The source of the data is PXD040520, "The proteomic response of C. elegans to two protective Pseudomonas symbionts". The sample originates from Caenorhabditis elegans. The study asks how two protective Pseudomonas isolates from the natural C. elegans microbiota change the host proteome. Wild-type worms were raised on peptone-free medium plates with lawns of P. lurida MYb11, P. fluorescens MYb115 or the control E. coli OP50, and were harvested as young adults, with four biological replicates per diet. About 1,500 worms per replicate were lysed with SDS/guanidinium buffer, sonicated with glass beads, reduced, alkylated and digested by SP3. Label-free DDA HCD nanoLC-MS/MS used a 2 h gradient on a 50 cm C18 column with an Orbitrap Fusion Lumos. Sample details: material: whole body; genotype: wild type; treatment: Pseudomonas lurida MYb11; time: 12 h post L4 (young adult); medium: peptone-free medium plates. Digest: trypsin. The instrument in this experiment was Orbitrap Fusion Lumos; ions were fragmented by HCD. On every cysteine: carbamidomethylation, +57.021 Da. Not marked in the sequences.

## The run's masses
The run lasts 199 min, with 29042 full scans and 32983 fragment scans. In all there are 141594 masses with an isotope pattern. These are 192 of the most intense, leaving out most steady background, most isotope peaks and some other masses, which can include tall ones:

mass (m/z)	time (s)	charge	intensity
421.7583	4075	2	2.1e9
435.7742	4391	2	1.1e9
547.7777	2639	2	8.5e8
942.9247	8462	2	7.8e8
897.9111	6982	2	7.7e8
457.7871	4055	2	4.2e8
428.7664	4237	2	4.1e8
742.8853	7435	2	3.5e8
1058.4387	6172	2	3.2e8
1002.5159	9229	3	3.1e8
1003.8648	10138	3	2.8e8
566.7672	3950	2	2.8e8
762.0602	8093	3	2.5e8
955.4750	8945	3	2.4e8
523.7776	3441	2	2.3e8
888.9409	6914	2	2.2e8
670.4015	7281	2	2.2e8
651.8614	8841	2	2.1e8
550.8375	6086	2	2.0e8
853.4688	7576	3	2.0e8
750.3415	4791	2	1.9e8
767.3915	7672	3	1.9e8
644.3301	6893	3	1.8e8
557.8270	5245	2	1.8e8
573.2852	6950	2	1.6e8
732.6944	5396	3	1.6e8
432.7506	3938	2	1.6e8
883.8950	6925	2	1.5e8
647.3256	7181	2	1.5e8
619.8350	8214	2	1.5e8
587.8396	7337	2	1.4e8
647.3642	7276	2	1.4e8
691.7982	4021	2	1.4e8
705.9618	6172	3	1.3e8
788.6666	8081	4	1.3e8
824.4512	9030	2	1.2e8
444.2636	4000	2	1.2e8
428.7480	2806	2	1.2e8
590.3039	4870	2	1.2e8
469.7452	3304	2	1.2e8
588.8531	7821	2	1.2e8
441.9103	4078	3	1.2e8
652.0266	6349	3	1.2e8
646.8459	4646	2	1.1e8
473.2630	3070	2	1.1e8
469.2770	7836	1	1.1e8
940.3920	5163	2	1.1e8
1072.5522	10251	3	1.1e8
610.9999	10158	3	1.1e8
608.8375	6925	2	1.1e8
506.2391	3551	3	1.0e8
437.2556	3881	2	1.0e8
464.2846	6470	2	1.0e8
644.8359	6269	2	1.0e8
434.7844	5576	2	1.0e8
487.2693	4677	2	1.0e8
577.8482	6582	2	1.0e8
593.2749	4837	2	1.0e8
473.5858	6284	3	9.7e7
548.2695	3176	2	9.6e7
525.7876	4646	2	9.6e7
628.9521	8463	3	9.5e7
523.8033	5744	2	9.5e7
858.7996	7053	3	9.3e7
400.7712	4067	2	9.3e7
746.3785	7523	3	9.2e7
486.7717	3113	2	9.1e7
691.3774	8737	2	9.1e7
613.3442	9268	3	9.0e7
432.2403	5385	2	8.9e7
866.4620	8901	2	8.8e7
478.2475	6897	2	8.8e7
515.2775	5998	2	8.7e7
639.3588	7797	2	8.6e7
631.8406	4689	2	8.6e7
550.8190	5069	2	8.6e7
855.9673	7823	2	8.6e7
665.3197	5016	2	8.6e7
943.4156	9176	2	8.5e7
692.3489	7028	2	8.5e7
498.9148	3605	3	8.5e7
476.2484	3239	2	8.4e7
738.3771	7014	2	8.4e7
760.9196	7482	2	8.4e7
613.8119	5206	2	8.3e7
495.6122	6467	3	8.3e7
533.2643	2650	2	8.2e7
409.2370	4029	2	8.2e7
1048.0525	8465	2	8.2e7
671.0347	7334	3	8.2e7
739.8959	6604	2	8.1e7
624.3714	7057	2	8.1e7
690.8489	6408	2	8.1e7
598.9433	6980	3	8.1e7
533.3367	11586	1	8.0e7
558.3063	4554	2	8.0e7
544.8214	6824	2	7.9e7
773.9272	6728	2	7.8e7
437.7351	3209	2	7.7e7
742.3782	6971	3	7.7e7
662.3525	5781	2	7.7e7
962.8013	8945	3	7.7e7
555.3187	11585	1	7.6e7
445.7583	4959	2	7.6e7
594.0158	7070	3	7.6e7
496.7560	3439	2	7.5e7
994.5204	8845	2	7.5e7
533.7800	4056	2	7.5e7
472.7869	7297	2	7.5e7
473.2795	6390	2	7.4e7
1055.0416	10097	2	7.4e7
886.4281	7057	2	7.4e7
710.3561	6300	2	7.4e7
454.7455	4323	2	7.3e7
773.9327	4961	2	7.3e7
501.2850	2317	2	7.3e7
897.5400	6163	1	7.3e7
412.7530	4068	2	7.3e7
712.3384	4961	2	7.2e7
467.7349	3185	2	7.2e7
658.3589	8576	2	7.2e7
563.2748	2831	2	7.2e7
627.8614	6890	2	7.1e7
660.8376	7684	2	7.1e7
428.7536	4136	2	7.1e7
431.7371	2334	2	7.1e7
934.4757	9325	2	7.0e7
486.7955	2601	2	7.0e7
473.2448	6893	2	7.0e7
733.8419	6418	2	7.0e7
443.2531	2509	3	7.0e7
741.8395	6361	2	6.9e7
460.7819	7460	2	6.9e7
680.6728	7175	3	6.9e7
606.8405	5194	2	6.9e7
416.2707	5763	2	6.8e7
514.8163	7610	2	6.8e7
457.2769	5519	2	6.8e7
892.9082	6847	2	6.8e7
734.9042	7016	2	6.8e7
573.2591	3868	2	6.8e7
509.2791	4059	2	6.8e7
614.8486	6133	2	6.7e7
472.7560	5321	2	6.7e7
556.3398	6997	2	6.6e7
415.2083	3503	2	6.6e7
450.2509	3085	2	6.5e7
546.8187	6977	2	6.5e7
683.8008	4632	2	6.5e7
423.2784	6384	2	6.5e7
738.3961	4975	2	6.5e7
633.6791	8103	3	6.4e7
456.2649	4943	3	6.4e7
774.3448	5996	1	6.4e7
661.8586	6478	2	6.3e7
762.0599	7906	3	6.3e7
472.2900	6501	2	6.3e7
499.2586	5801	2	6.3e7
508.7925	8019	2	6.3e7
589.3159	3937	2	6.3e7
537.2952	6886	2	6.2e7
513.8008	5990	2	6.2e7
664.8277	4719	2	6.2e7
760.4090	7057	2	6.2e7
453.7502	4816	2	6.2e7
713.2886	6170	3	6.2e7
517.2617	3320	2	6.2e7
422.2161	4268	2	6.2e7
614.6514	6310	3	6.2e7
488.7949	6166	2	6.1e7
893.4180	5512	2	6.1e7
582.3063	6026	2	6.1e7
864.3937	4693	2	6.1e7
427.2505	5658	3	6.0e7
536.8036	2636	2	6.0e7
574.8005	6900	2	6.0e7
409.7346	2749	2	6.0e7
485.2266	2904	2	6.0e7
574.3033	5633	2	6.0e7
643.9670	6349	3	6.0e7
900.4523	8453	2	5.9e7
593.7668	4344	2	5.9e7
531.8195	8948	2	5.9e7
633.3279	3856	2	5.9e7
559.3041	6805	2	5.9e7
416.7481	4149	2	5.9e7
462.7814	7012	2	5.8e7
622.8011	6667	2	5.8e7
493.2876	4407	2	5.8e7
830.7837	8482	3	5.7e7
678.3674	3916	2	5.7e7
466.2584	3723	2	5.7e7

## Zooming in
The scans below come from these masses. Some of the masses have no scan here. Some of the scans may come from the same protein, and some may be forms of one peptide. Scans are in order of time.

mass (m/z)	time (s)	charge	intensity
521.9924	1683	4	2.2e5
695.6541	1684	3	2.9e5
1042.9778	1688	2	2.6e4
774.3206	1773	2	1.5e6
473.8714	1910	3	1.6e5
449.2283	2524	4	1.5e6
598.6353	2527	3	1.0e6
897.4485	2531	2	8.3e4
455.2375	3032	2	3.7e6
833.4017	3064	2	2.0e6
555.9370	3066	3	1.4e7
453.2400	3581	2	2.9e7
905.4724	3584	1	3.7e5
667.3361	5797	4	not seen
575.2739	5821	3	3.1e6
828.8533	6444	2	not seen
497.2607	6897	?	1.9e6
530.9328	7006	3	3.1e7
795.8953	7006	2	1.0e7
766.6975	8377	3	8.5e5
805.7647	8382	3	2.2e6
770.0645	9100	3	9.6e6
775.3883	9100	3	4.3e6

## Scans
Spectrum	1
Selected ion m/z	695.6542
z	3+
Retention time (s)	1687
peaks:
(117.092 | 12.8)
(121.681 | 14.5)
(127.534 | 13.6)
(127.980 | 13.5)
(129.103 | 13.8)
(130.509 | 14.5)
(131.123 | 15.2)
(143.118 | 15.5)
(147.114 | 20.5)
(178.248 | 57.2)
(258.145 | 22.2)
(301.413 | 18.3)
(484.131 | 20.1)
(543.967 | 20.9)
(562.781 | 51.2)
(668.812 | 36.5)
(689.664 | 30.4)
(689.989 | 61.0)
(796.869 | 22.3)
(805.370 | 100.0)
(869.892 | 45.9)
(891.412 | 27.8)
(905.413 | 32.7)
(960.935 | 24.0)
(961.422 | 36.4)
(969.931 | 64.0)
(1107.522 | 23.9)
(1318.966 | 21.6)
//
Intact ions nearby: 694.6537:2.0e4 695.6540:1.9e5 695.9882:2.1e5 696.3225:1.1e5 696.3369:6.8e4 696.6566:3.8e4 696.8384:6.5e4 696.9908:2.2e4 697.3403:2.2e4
Interpreted peaks:
- 129.103: y1-H2O
- 147.114: y1
- 258.145: y2-H2O
- 562.781: b9++
- 668.812: b11++
- 689.664: p-H2O+++
- 689.989: p-NH3+++
- 805.370: b14++
- 869.892: b15++
- 905.413: b16++
- 960.935: b17-H2O++
- 961.422: y9
- 969.931: b17++
- 1107.522: b9-NH3
Assignment: QRPREEQAEPDGTDEAEK
Match probability: 90%

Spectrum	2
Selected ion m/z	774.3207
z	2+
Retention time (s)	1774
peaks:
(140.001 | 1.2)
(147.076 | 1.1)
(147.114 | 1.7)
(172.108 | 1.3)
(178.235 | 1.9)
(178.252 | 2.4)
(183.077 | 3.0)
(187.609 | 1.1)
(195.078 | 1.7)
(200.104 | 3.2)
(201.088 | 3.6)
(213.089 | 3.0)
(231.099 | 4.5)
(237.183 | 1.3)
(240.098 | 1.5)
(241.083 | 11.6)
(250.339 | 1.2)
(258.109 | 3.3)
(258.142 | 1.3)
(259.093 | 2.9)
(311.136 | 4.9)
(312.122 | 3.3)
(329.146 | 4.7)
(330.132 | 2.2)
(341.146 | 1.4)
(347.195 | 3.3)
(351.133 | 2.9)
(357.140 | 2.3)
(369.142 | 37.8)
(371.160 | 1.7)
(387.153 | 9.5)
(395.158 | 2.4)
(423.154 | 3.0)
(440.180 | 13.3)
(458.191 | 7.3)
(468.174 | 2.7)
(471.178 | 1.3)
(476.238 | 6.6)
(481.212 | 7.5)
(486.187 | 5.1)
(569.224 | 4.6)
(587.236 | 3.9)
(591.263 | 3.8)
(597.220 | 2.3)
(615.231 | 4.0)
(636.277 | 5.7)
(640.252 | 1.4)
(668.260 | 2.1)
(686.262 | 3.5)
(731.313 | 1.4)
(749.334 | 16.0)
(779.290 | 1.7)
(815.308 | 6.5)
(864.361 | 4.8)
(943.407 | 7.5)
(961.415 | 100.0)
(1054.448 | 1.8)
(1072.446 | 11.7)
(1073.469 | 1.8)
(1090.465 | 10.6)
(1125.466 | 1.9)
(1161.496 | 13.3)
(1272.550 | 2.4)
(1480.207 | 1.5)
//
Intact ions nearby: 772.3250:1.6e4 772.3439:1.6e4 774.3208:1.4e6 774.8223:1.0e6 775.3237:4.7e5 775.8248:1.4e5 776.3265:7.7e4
Interpreted peaks:
- 147.114: y1
- 172.108: internal-QA-CO
- 183.077: internal-AE-H2O
- 200.104: internal-QA
- 201.088: internal-AE
- 213.089: internal-PD
- 231.099: a2
- 240.098: internal-EQ-H2O
- 241.083: b2-H2O
- 258.109: internal-EQ
- 259.093: b2
- 311.136: internal-EQA-H2O
- 312.122: internal-EAE-H2O
- 329.146: internal-EQA
- 330.132: internal-EAE
- 347.195: y3
- 369.142: b3-H2O
- 371.160: internal-PDGT
- 387.153: b3
- 440.180: b4-H2O
- 458.191: b4
- 476.238: y4
- 481.212: y9++
- 486.187: internal-PDGTD
- 569.224: b5-H2O
- 587.236: b5
- 591.263: y5
- 615.231: internal-PDGTDE
- 636.277: y12-H2O++
- 749.334: y7
- 864.361: y8
- 943.407: y9-H2O
- 961.415: y9
- 1072.446: y10-H2O
- 1090.465: y10
- 1161.496: y11
Assignment: EEQAEPDGTDEAEK
Match probability: 99%

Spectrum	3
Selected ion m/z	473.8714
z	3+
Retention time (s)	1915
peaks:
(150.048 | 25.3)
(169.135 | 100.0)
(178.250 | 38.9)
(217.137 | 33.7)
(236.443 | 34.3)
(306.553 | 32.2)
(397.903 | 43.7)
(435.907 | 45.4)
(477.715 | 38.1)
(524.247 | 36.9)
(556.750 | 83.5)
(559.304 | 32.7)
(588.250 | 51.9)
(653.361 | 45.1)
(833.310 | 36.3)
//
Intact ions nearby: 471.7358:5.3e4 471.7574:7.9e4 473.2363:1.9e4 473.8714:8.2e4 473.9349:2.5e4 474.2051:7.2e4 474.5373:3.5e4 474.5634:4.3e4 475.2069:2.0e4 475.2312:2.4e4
Interpreted peaks:
- 217.137: a2
- 588.250: y10++
Assignment: LMSAHM(+15.99)HM(+15.99)GNMK
Match probability: 10%
Other contenders: LMSAHMHM(+15.99)GNM(+15.99)K (5%); LMSAHM(+15.99)HMGNM(+15.99)K (5%)
Same sequence; the site is what is uncertain.

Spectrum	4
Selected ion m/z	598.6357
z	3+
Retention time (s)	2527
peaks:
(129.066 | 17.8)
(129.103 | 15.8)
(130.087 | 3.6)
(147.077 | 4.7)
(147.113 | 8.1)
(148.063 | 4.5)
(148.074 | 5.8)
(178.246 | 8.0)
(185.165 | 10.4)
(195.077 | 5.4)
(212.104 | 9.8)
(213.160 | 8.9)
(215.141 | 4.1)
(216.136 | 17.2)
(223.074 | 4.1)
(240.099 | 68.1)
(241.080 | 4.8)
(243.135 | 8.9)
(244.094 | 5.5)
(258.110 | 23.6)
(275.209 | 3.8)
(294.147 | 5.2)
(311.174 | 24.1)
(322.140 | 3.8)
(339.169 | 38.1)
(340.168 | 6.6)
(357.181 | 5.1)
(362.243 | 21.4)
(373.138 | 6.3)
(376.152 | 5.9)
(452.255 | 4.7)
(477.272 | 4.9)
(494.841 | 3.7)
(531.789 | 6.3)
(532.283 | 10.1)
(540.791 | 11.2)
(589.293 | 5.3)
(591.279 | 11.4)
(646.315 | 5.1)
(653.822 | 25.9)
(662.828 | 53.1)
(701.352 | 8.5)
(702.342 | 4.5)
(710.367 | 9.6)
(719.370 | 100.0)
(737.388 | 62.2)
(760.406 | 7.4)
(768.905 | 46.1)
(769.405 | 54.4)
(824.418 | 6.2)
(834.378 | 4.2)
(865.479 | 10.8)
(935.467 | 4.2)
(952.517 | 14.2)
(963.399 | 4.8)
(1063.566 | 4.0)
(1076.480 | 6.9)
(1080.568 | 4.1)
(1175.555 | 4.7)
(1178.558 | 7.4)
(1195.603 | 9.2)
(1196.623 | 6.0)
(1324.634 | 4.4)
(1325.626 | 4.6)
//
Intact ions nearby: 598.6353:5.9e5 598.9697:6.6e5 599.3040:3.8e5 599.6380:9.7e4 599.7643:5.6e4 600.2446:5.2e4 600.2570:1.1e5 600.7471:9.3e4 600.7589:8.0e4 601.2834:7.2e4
Interpreted peaks:
- 129.103: y1-H2O
- 130.087: y1-NH3
- 147.113: y1
- 185.165: internal-VL-CO
- 213.160: internal-VL
- 215.141: internal-LE-CO
- 216.136: internal-SK
- 240.099: b2-H2O
- 241.080: b2-NH3
- 243.135: internal-LE
- 244.094: internal-DQ
- 258.110: b2
- 275.209: y2
- 339.169: b3-H2O
- 357.181: b3
- 362.243: y3
- 373.138: internal-EDQ
- 376.152: internal-PYD
- 452.255: b4-H2O
- 477.272: y4
- 531.789: y9-H2O++
- 532.283: y9-NH3++
- 540.791: y9++
- 589.293: y10-H2O++
- 591.279: internal-PYDSK
- 653.822: y11-H2O++
- 662.828: y11++
- 710.367: y12-H2O++
- 719.370: y12++
- 737.388: y6
- 768.905: y13++
- 769.405: y13++ M+1
- 824.418: y14-NH3++
- 865.479: y7
- 952.517: y8
- 1080.568: y9
- 1195.603: y10
- 1324.634: y11
- 1325.626: y11 M+1
Assignment: EQVLEDQSKPYDSKK
Match probability: 99%

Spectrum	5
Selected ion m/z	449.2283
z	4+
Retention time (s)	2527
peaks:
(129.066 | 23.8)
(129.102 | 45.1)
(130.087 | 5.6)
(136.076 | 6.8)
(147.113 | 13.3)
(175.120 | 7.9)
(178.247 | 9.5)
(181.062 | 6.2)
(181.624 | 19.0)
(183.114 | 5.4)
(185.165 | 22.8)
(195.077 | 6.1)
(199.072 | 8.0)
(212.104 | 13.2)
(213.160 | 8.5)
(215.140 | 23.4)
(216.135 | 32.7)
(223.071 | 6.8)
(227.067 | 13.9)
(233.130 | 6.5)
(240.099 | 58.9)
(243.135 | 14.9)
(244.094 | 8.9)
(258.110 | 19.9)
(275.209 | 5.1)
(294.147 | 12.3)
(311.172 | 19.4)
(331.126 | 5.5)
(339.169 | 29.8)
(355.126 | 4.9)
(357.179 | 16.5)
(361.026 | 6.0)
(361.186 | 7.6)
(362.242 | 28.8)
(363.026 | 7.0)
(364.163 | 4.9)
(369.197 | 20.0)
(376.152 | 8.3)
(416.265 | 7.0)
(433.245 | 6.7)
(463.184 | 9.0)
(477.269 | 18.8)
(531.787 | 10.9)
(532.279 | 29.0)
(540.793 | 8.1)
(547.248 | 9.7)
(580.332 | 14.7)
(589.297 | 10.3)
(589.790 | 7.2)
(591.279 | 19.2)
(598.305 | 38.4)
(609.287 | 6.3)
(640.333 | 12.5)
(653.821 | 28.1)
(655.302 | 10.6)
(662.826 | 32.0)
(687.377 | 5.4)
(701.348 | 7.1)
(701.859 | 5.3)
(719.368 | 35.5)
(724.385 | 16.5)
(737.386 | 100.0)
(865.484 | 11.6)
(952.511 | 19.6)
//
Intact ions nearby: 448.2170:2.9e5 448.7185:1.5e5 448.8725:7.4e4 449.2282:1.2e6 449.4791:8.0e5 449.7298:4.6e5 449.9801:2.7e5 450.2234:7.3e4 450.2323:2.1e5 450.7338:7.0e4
The same neutral mass as scan 4, at another charge and at about the same time. Shared peaks include that scan's y3, y4, y6, y7, y8, y9++, y11++ and y12++.
Interpreted peaks:
- 129.102: y1-H2O
- 130.087: y1-NH3
- 136.076: immonium Y
- 147.113: y1
- 181.624: y3++
- 185.165: internal-VL-CO
- 213.160: internal-VL
- 215.140: internal-LE-CO
- 216.135: internal-SK
- 240.099: b2-H2O
- 243.135: internal-LE
- 244.094: internal-DQ
- 258.110: b2
- 275.209: y2
- 331.126: internal-DQS
- 339.169: b3-H2O
- 357.179: b3
- 362.242: y3
- 369.197: y6++
- 376.152: internal-PYD
- 433.245: y7++
- 463.184: internal-PYDS
- 477.269: y4
- 531.787: y9-H2O++
- 532.279: y9-NH3++
- 540.793: y9++
- 589.297: y10-H2O++
- 589.790: y10-NH3++
- 591.279: internal-PYDSK
- 598.305: y10++
- 640.333: y5
- 653.821: y11-H2O++
- 662.826: y11++
- 719.368: y12++
- 737.386: y6
- 865.484: y7
- 952.511: y8
Assignment: EQVLEDQSKPYDSKK
Match probability: 99%

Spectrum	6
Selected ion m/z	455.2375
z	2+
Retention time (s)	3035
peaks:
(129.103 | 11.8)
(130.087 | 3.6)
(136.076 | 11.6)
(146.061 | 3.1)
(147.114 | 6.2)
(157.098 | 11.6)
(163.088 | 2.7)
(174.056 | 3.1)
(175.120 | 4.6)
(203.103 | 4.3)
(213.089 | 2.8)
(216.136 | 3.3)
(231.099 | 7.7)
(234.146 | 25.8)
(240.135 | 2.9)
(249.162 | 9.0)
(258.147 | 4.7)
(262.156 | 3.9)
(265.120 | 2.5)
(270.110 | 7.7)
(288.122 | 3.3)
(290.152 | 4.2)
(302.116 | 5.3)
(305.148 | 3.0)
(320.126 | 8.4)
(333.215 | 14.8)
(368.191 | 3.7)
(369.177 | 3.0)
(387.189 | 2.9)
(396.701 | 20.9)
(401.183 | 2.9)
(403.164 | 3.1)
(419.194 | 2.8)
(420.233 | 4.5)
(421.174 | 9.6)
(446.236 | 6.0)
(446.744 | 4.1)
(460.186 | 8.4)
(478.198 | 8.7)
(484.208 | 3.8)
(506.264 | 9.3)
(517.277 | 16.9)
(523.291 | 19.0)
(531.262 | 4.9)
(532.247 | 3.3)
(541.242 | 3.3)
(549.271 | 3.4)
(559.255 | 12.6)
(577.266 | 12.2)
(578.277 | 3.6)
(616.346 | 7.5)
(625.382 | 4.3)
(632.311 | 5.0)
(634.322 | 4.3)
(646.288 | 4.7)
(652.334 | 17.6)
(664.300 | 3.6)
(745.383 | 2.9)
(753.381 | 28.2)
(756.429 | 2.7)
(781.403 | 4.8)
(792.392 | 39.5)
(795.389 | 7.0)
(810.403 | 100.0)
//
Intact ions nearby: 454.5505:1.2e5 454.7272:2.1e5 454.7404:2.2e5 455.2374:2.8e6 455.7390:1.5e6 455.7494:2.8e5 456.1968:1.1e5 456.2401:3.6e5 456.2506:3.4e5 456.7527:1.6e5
Interpreted peaks:
- 129.103: a2
- 130.087: y1-NH3
- 147.114: y1
- 157.098: b2
- 203.103: internal-TE-CO
- 213.089: internal-TE-H2O
- 216.136: y2-H2O
- 231.099: internal-TE
- 234.146: y2
- 240.135: b3-H2O
- 258.147: b3
- 262.156: internal-W(+3.99)V-CO
- 270.110: internal-GTE-H2O
- 288.122: internal-GTE
- 290.152: internal-W(+3.99)V
- 302.116: internal-EW(+3.99)-H2O
- 320.126: internal-EW(+3.99)
- 333.215: y3
- 368.191: y6-H2O++
- 369.177: b4-H2O
- 387.189: b4
- 396.701: y7-H2O++
- 401.183: internal-EW(+3.99)V-H2O
- 403.164: internal-TEW(+3.99)-H2O
- 419.194: internal-EW(+3.99)V
- 421.174: internal-TEW(+3.99)
- 446.236: p-H2O++
- 478.198: internal-GTEW(+3.99)
- 506.264: y4-NH3
- 523.291: y4
- 549.271: a5
- 559.255: b5-H2O
- 577.266: b5
- 634.322: y5-H2O
- 652.334: y5
- 753.381: y6
- 792.392: y7-H2O
- 810.403: y7
Assignment: VGTEW(+3.99)VSK
Match probability: 90%

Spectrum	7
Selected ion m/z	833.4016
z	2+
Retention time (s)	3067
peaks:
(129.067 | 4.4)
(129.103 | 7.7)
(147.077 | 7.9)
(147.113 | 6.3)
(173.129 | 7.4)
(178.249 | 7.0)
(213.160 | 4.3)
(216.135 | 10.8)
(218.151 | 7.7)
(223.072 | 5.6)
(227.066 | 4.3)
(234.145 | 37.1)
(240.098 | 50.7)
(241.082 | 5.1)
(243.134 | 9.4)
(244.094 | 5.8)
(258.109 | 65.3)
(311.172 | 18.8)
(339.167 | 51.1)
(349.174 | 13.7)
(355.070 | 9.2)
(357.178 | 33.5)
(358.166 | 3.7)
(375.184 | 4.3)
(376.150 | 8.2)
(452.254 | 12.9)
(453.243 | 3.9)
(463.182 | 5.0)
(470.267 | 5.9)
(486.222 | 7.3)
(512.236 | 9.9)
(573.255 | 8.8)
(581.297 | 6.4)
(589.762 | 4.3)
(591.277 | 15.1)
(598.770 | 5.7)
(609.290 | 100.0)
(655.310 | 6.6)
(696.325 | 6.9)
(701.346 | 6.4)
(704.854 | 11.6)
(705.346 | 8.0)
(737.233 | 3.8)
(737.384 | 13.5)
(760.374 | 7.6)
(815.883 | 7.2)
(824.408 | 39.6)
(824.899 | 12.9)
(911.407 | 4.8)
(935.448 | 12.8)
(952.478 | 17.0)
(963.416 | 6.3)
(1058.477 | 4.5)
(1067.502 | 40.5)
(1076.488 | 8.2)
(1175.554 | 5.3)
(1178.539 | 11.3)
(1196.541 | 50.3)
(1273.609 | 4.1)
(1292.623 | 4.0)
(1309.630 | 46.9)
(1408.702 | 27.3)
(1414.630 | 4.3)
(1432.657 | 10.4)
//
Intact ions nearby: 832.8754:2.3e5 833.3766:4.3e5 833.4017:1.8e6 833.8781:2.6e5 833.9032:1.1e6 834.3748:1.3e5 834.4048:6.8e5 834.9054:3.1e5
Against scan 5, this peptide measures about 128.10 Da lighter. The peaks in common include scan 5's b2, b3 and y1. Moved by the same mass: that scan's y3 to 234.145 (y2 here), y4 to 349.174 (y3 here), y5 to 512.236 (y4 here), y6 to 609.290 (y5 here), y7 to 737.384 (y6 here).
Interpreted peaks:
- 129.103: y1-H2O
- 147.113: y1
- 213.160: internal-VL
- 216.135: y2-H2O
- 234.145: y2
- 240.098: b2-H2O
- 241.082: b2-NH3
- 243.134: internal-LE
- 244.094: internal-DQ
- 258.109: b2
- 339.167: b3-H2O
- 349.174: y3
- 357.178: b3
- 376.150: internal-PYD
- 452.254: b4-H2O
- 453.243: b4-NH3
- 463.182: internal-PYDS
- 470.267: b4
- 486.222: internal-LEDQ
- 512.236: y4
- 581.297: b5-H2O
- 589.762: y10-H2O++
- 591.277: y5-H2O
- 598.770: y10++
- 609.290: y5
- 655.310: y11++
- 696.325: b6-H2O
- 704.854: y12++
- 737.384: y6
- 760.374: y13-NH3++
- 824.408: y7
- 824.899: p-NH3++
- 911.407: b8-H2O
- 935.448: y8-NH3
- 952.478: y8
- 1067.502: y9
- 1178.539: y10-H2O
- 1196.541: y10
- 1309.630: y11
- 1408.702: y12
- 1432.657: b12
Assignment: EQVLEDQSKPYDSK
Match probability: 99%

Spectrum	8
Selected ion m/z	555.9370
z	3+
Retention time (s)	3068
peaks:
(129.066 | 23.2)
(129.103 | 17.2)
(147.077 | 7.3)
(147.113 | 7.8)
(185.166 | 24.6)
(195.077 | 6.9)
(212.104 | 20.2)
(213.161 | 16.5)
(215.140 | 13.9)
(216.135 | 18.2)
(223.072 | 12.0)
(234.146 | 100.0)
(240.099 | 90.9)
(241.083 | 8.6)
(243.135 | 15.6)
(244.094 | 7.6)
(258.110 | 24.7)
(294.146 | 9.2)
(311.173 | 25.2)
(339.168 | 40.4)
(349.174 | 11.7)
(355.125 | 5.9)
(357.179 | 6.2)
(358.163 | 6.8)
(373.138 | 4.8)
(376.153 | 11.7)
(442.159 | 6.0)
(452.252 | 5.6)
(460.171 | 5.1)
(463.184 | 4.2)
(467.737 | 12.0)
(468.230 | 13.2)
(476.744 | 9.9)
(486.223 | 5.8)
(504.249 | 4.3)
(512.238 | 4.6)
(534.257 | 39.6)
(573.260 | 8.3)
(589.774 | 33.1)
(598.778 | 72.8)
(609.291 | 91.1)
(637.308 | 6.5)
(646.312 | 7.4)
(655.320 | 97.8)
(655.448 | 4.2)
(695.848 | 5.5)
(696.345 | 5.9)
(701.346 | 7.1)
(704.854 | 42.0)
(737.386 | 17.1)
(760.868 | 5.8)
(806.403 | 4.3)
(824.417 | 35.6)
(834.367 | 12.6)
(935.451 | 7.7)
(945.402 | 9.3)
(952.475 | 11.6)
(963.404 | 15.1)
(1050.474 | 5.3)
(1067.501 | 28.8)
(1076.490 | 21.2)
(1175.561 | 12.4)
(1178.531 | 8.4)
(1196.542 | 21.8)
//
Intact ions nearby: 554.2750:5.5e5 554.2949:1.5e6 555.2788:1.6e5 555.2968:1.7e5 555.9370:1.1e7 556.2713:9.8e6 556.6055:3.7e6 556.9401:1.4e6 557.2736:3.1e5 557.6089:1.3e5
The same neutral mass as scan 7, at another charge and at about the same time. The peaks in common include scan 7's y6, y7, y8, y9, y10, y10++, y11++ and y12++.
Interpreted peaks:
- 129.103: y1-H2O
- 147.113: y1
- 185.166: internal-VL-CO
- 213.161: internal-VL
- 215.140: internal-LE-CO
- 216.135: y2-H2O
- 234.146: y2
- 240.099: b2-H2O
- 241.083: b2-NH3
- 243.135: internal-LE
- 244.094: internal-DQ
- 258.110: b2
- 339.168: b3-H2O
- 349.174: y3
- 355.125: internal-EDQ-H2O
- 357.179: b3
- 358.163: internal-LED
- 373.138: internal-EDQ
- 376.153: internal-PYD
- 452.252: b4-H2O
- 460.171: internal-EDQS
- 463.184: internal-PYDS
- 467.737: y8-H2O++
- 468.230: y8-NH3++
- 476.744: y8++
- 486.223: internal-LEDQ
- 504.249: internal-KPYD
- 512.238: y4
- 534.257: y9++
- 589.774: y10-H2O++
- 598.778: y10++
- 609.291: y5
- 646.312: y11-H2O++
- 655.320: y11++
- 695.848: y12-H2O++
- 696.345: y12-NH3++
- 704.854: y12++
- 737.386: y6
- 806.403: y7-H2O
- 824.417: y7
- 935.451: y8-NH3
- 952.475: y8
- 1050.474: y9-NH3
- 1067.501: y9
- 1178.531: y10-H2O
- 1196.542: y10
Assignment: EQVLEDQSKPYDSK
Match probability: 99%

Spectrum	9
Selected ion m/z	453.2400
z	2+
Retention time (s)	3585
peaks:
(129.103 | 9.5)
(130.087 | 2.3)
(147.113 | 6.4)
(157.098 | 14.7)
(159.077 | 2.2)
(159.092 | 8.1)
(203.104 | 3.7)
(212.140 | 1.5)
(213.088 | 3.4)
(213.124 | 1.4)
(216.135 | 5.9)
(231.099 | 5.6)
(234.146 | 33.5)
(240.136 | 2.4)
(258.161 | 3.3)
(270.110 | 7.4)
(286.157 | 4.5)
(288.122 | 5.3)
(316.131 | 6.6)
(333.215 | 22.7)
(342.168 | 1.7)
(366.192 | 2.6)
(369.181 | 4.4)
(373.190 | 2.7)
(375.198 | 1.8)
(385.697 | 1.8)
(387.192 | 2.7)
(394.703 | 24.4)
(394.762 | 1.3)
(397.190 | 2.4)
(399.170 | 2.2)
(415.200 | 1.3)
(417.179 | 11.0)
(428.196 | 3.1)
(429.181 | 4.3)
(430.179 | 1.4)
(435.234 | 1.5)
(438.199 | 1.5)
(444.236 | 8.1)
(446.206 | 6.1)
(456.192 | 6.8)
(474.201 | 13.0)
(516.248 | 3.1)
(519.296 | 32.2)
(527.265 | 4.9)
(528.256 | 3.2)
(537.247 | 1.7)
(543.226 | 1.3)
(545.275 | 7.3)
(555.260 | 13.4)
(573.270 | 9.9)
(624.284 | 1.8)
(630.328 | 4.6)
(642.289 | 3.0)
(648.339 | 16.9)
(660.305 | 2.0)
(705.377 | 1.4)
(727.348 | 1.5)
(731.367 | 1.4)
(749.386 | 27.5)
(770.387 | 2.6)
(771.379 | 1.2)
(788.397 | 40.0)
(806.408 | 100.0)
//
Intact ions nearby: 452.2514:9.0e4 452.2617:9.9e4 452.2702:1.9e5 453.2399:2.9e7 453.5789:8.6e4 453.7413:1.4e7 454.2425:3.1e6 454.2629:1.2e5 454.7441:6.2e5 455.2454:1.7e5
Against scan 6, this peptide measures about 4.00 Da lighter. Shared peaks include scan 6's b2, b4, y1, y2 and y3. Moved by the same mass: scan 6's b5 to 573.270, y4 to 519.296, y5 to 648.339, y6 to 749.386, y7 to 806.408.
Interpreted peaks:
- 129.103: a2
- 130.087: y1-NH3
- 147.113: y1
- 157.098: b2
- 159.077: internal-GT
- 159.092: immonium W
- 203.104: internal-TE-CO
- 213.088: internal-TE-H2O
- 216.135: y2-H2O
- 231.099: internal-TE
- 234.146: y2
- 240.136: b3-H2O
- 258.161: internal-WV-CO
- 270.110: internal-GTE-H2O
- 286.157: internal-WV
- 288.122: internal-GTE
- 316.131: internal-EW
- 333.215: y3
- 366.192: y6-H2O++
- 369.181: b4-H2O
- 373.190: internal-WVS
- 375.198: y6++
- 387.192: b4
- 394.703: y7-H2O++
- 397.190: internal-EWV-H2O
- 399.170: internal-TEW-H2O
- 415.200: internal-EWV
- 417.179: internal-TEW
- 444.236: p-H2O++
- 474.201: internal-GTEW
- 516.248: internal-TEWV
- 519.296: y4
- 545.275: a5
- 555.260: b5-H2O
- 573.270: b5
- 630.328: y5-H2O
- 648.339: y5
- 749.386: y6
- 788.397: y7-H2O
- 806.408: y7
Assignment: VGTEWVSK
Match probability: 99%

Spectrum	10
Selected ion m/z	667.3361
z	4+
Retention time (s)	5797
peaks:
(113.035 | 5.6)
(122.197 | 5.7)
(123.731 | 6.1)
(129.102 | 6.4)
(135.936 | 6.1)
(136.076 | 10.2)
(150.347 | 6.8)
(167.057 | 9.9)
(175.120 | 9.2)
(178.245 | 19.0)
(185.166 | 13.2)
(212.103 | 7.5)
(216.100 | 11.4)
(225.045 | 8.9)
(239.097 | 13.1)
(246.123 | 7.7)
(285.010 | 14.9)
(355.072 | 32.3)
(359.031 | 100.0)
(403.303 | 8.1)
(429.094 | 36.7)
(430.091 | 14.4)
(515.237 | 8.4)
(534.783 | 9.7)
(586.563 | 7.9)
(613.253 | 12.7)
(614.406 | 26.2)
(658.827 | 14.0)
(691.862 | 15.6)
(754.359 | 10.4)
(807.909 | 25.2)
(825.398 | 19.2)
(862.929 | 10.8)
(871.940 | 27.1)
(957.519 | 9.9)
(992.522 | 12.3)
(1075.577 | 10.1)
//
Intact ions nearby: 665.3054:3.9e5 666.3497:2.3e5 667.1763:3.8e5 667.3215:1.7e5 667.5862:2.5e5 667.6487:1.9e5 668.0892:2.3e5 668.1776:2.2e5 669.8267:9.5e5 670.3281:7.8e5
Interpreted peaks:
- 129.102: y1-H2O
- 136.076: immonium Y
- 185.166: a2
- 216.100: internal-GAS
- 403.303: y3
- 534.783: y10-NH3++
- 614.406: y5
- 754.359: b6
- 807.909: y15++
- 825.398: b7
- 862.929: y17-H2O++
- 871.940: y17++
- 992.522: y20++
Assignment: VICYFAAVGASQQEGGAEVDPNKKK
Match probability: 90%

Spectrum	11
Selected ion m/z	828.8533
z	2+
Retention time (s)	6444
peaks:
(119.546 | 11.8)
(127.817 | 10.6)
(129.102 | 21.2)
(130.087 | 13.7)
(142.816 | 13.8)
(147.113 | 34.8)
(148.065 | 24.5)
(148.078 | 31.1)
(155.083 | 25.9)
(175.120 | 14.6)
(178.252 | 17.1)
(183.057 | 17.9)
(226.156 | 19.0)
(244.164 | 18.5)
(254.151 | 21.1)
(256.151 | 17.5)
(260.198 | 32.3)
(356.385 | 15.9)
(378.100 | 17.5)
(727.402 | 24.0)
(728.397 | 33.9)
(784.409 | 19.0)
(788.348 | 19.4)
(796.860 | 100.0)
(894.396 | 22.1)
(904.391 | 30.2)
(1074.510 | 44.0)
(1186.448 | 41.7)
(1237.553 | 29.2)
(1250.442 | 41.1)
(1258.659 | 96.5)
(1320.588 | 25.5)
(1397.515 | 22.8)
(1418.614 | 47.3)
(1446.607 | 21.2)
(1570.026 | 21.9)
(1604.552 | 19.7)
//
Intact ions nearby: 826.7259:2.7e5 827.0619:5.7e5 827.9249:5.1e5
Interpreted peaks:
- 129.102: y1-H2O
- 130.087: y1-NH3
- 147.113: y1
- 260.198: y2
- 796.860: p-CH4SO++
- 904.391: y7
- 1074.510: y9
- 1186.448: b11-CH4SO
- 1237.553: y10
- 1250.442: b11
- 1320.588: y11-CH4SO
- 1397.515: b12
- 1446.607: b13-CH4SO
Assignment: ASNM(+15.99)YGIGCEEFLK and a sodium ion in place of a proton (+21.982 Da), position not fixed by the fragments
Match probability: 40%

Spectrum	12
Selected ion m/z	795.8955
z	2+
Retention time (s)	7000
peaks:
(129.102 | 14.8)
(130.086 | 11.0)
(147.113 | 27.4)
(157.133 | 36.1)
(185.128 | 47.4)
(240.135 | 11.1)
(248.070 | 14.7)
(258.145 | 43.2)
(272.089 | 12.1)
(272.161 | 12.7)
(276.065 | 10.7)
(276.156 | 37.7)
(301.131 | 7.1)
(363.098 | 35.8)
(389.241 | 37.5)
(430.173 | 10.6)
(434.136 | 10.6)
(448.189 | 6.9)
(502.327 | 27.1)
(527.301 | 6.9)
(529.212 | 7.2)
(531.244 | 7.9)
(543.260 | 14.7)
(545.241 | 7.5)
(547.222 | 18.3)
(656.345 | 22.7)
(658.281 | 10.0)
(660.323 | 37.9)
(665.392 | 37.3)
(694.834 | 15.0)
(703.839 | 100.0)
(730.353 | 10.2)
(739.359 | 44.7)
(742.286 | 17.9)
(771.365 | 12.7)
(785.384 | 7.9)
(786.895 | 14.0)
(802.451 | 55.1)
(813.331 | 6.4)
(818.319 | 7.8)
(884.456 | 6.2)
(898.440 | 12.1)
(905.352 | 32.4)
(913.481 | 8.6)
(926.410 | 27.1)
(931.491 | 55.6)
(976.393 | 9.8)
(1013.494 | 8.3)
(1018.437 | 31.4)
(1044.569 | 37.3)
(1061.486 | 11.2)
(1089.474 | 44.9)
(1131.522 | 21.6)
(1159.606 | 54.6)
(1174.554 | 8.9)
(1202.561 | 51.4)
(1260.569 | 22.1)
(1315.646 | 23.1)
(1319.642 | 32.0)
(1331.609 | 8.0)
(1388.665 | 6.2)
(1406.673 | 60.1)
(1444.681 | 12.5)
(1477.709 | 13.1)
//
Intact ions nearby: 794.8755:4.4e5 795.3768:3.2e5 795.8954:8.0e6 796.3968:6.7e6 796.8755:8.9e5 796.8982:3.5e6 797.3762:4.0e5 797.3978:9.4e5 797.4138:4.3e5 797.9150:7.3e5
Interpreted peaks:
- 129.102: y1-H2O
- 130.086: y1-NH3
- 147.113: y1
- 157.133: a2
- 185.128: b2
- 248.070: internal-SC
- 258.145: y2-H2O
- 272.161: b3
- 276.065: internal-CD
- 276.156: y2
- 301.131: internal-HY
- 363.098: internal-SCD
- 389.241: y3
- 430.173: internal-EHY
- 434.136: internal-ASCD
- 502.327: y4
- 527.301: internal-HYLL
- 529.212: b5-H2O
- 543.260: internal-IEHY
- 545.241: b9++
- 547.222: b5
- 660.323: y10++
- 665.392: y5
- 694.834: y11-H2O++
- 703.839: y11++
- 730.353: y12-H2O++
- 739.359: y12++
- 786.895: p-H2O++
- 802.451: y6
- 913.481: y7-H2O
- 926.410: b8
- 931.491: y7
- 1044.569: y8
- 1061.486: a9
- 1089.474: b9
- 1159.606: y9
- 1202.561: b10
- 1315.646: b11
- 1319.642: y10
- 1388.665: y11-H2O
- 1406.673: y11
- 1444.681: b12
- 1477.709: y12
Assignment: LASCDIEHYLLEK
Match probability: 99%

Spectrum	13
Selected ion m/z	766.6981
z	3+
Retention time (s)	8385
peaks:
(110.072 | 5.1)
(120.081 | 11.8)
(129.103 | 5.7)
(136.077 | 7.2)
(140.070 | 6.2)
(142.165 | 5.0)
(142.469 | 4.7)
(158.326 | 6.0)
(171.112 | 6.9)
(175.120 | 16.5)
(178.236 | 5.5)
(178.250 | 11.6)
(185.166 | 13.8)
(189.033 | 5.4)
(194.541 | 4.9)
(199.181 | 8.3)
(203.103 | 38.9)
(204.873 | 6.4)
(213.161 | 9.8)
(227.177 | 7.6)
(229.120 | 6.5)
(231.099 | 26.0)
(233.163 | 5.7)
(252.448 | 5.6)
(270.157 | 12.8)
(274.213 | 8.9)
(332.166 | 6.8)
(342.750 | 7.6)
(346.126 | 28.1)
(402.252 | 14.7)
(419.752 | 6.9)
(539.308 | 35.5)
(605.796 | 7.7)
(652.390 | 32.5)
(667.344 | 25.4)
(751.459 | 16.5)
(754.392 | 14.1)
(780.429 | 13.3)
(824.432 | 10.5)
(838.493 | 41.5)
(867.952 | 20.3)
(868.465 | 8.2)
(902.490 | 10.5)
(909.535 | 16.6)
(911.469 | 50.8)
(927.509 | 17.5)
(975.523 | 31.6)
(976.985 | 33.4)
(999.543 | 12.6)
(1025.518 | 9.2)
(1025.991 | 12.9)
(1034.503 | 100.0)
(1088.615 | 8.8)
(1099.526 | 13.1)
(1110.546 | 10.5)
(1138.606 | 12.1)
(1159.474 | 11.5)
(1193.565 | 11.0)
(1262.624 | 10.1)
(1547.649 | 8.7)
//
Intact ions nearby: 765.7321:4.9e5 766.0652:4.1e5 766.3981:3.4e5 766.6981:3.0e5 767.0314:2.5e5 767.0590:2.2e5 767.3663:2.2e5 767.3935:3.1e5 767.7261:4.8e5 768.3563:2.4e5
Interpreted peaks:
- 110.072: immonium H
- 120.081: immonium F
- 175.120: y1
- 185.166: internal-VL-CO
- 203.103: a2
- 213.161: internal-VL
- 231.099: b2
- 270.157: y4++
- 346.126: b3
- 402.252: y3
- 419.752: y7++
- 539.308: y4
- 652.390: y5
- 751.459: y6
- 754.392: y13++
- 838.493: y7
- 867.952: y15++
- 909.535: y8
- 911.469: y16++
- 976.985: y17++
- 1025.991: y18-NH3++
- 1034.503: y18++
- 1547.649: b14
Assignment: TEDMSNLSFLNDASVLHNLR with a sodium ion in place of a proton (+21.982 Da); the site is not settled
Match probability: 90%

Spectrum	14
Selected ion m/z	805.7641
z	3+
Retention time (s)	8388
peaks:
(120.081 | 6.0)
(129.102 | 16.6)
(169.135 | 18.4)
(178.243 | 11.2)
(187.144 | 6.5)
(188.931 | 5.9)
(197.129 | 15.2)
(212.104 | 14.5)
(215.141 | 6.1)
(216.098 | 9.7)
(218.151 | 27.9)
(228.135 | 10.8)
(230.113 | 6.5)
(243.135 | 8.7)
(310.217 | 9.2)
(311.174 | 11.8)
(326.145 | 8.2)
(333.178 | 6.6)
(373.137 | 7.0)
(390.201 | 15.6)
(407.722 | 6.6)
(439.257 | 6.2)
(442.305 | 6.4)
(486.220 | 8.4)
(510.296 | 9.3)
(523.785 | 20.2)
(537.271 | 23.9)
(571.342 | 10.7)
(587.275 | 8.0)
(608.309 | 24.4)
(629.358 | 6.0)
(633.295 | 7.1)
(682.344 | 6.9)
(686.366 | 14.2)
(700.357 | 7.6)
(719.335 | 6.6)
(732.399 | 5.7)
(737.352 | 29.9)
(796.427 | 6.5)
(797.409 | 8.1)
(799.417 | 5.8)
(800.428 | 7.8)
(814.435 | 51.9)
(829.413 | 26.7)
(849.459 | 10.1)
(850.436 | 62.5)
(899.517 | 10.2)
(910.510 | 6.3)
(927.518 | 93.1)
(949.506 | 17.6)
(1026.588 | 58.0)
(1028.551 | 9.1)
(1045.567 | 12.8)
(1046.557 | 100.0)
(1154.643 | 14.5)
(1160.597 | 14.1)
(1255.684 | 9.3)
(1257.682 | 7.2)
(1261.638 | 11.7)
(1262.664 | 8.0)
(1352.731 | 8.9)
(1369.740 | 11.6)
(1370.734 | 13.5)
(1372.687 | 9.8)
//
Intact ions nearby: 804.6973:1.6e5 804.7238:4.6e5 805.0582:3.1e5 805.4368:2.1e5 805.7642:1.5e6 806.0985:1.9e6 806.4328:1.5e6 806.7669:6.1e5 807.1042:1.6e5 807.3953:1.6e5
Interpreted peaks:
- 120.081: immonium F
- 129.102: y1-H2O
- 169.135: internal-PV-CO
- 187.144: internal-TL-CO
- 197.129: internal-PV
- 212.104: internal-NP
- 215.141: internal-TL
- 216.098: internal-TN
- 218.151: y2
- 228.135: internal-VQ
- 230.113: internal-QT
- 243.135: internal-LE
- 311.174: internal-NPV
- 333.178: y3
- 373.137: internal-EDQ
- 390.201: y4
- 407.722: b7++
- 439.257: internal-PVLE
- 442.305: b4
- 486.220: internal-LEDQ
- 510.296: internal-PVLEA
- 523.785: y10++
- 537.271: y5
- 571.342: b5
- 608.309: y6
- 686.366: b6
- 719.335: y7-H2O
- 737.352: y7
- 796.427: b7-H2O
- 797.409: b7-NH3
- 814.435: b7
- 850.436: y8
- 927.518: b8
- 949.506: y9
- 1026.588: b9
- 1028.551: y10-H2O
- 1046.557: y10
- 1154.643: b10
- 1160.597: y11
- 1255.684: b11
- 1261.638: y12
- 1352.731: b12-NH3
- 1369.740: b12
- 1370.734: b12 M+1
- 1372.687: y13-NH3
Assignment: KVTLEDQIVQTNPVLEAFGN(+0.98)AK
Match probability: 99%

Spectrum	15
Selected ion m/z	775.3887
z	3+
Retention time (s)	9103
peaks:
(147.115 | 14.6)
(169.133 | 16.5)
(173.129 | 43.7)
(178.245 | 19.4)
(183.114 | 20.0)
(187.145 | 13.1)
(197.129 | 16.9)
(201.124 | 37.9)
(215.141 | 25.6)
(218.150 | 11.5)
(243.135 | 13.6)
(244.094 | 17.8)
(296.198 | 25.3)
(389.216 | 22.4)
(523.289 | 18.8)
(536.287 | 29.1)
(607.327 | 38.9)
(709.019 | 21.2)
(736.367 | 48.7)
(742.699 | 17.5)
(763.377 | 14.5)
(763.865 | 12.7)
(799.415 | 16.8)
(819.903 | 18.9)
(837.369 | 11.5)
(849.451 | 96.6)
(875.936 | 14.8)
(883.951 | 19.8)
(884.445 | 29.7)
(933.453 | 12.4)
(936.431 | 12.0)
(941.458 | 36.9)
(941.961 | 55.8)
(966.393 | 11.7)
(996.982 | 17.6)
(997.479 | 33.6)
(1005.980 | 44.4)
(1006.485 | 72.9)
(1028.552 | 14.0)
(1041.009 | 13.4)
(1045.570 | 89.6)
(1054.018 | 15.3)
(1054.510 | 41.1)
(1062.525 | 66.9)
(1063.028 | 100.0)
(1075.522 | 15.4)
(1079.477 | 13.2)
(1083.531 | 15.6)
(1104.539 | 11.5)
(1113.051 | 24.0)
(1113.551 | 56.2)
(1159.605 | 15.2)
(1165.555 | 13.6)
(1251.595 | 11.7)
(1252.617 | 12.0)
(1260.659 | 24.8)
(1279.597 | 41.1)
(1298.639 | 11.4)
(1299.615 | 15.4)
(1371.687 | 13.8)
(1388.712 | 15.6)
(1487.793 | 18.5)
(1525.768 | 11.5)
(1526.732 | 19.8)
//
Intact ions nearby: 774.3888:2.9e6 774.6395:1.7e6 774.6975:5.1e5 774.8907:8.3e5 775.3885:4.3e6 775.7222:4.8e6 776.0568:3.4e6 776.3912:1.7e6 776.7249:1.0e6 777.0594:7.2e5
Interpreted peaks: no assignments
Assignment: no peptide assigned

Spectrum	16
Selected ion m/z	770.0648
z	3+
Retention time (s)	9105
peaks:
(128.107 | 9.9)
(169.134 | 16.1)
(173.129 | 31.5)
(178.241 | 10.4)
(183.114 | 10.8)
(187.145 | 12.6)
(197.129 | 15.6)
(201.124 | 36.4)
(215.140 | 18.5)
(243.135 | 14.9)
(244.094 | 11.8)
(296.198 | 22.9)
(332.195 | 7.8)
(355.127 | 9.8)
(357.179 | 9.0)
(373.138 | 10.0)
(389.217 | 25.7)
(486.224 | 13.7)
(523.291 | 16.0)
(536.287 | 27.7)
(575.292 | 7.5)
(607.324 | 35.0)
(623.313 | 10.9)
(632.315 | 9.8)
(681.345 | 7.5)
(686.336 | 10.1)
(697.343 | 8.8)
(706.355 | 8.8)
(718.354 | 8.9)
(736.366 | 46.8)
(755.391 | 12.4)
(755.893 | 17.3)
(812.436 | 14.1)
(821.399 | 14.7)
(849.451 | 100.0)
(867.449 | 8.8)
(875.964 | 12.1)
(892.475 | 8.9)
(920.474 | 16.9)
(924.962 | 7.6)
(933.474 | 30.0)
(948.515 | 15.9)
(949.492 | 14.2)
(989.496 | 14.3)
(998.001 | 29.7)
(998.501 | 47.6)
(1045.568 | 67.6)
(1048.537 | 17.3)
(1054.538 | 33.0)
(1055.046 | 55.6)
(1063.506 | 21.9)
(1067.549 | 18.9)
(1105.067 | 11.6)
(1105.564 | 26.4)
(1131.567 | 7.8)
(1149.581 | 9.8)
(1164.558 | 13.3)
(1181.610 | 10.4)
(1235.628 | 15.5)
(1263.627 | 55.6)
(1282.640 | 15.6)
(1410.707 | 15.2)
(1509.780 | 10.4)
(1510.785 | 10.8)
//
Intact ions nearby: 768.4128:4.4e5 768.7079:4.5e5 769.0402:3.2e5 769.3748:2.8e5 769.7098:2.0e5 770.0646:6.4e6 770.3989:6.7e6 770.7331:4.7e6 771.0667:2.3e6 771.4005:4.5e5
Interpreted peaks: no assignments
Assignment: no confident match

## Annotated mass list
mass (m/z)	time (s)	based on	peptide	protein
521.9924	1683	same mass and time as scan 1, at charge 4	QRPREEQAEPDGTDEAEK	unc-54
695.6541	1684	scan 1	QRPREEQAEPDGTDEAEK	unc-54
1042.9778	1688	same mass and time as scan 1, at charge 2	QRPREEQAEPDGTDEAEK	unc-54
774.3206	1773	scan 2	EEQAEPDGTDEAEK	unc-54
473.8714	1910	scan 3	LMSAHM(+15.99)HM(+15.99)GNMK (only a guess)	unc-54 (or a close relative), if the peptide is right
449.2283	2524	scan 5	EQVLEDQSKPYDSKK	unc-54
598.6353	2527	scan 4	EQVLEDQSKPYDSKK	unc-54
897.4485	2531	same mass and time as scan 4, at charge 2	EQVLEDQSKPYDSKK	unc-54
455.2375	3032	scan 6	VGTEW(+3.99)VSK	unc-54 (or a close relative)
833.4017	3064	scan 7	EQVLEDQSKPYDSK	unc-54
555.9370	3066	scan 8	EQVLEDQSKPYDSK	unc-54
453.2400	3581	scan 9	VGTEWVSK	unc-54 (or a close relative)
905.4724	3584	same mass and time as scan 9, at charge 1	VGTEWVSK	unc-54 (or a close relative)
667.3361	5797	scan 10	VICYFAAVGASQQEGGAEVDPNKKK	unc-54
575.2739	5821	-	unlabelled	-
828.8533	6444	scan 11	ASNM(+15.99)YGIGCEEFLK plus a sodium ion in place of a proton (+21.982 Da), site not determined (only a guess)	unc-54, if the peptide is right
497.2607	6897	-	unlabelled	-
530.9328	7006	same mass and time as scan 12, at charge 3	LASCDIEHYLLEK	unc-54 (or a close relative)
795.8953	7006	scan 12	LASCDIEHYLLEK	unc-54 (or a close relative)
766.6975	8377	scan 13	TEDMSNLSFLNDASVLHNLR plus a sodium ion in place of a proton (+21.982 Da), site not determined	unc-54
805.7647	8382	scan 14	KVTLEDQIVQTNPVLEAFGN(+0.98)AK	unc-54 (or a close relative)
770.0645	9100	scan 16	unlabelled	-
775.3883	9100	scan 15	unlabelled	-

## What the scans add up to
- Scans 1, 2, 4, 5, 6, 7, 8, 9, 10, 12, 13 and 14: 9 peptides of Myosin-4 (unc-54, P02566). These scans cover residues 17-31, 83-102, 187-232, 256-268, 364-381 and 404-411 of its 1963 residues. 3 of the peptides could also come from a close relative. Scans 3 and 11 may belong here too.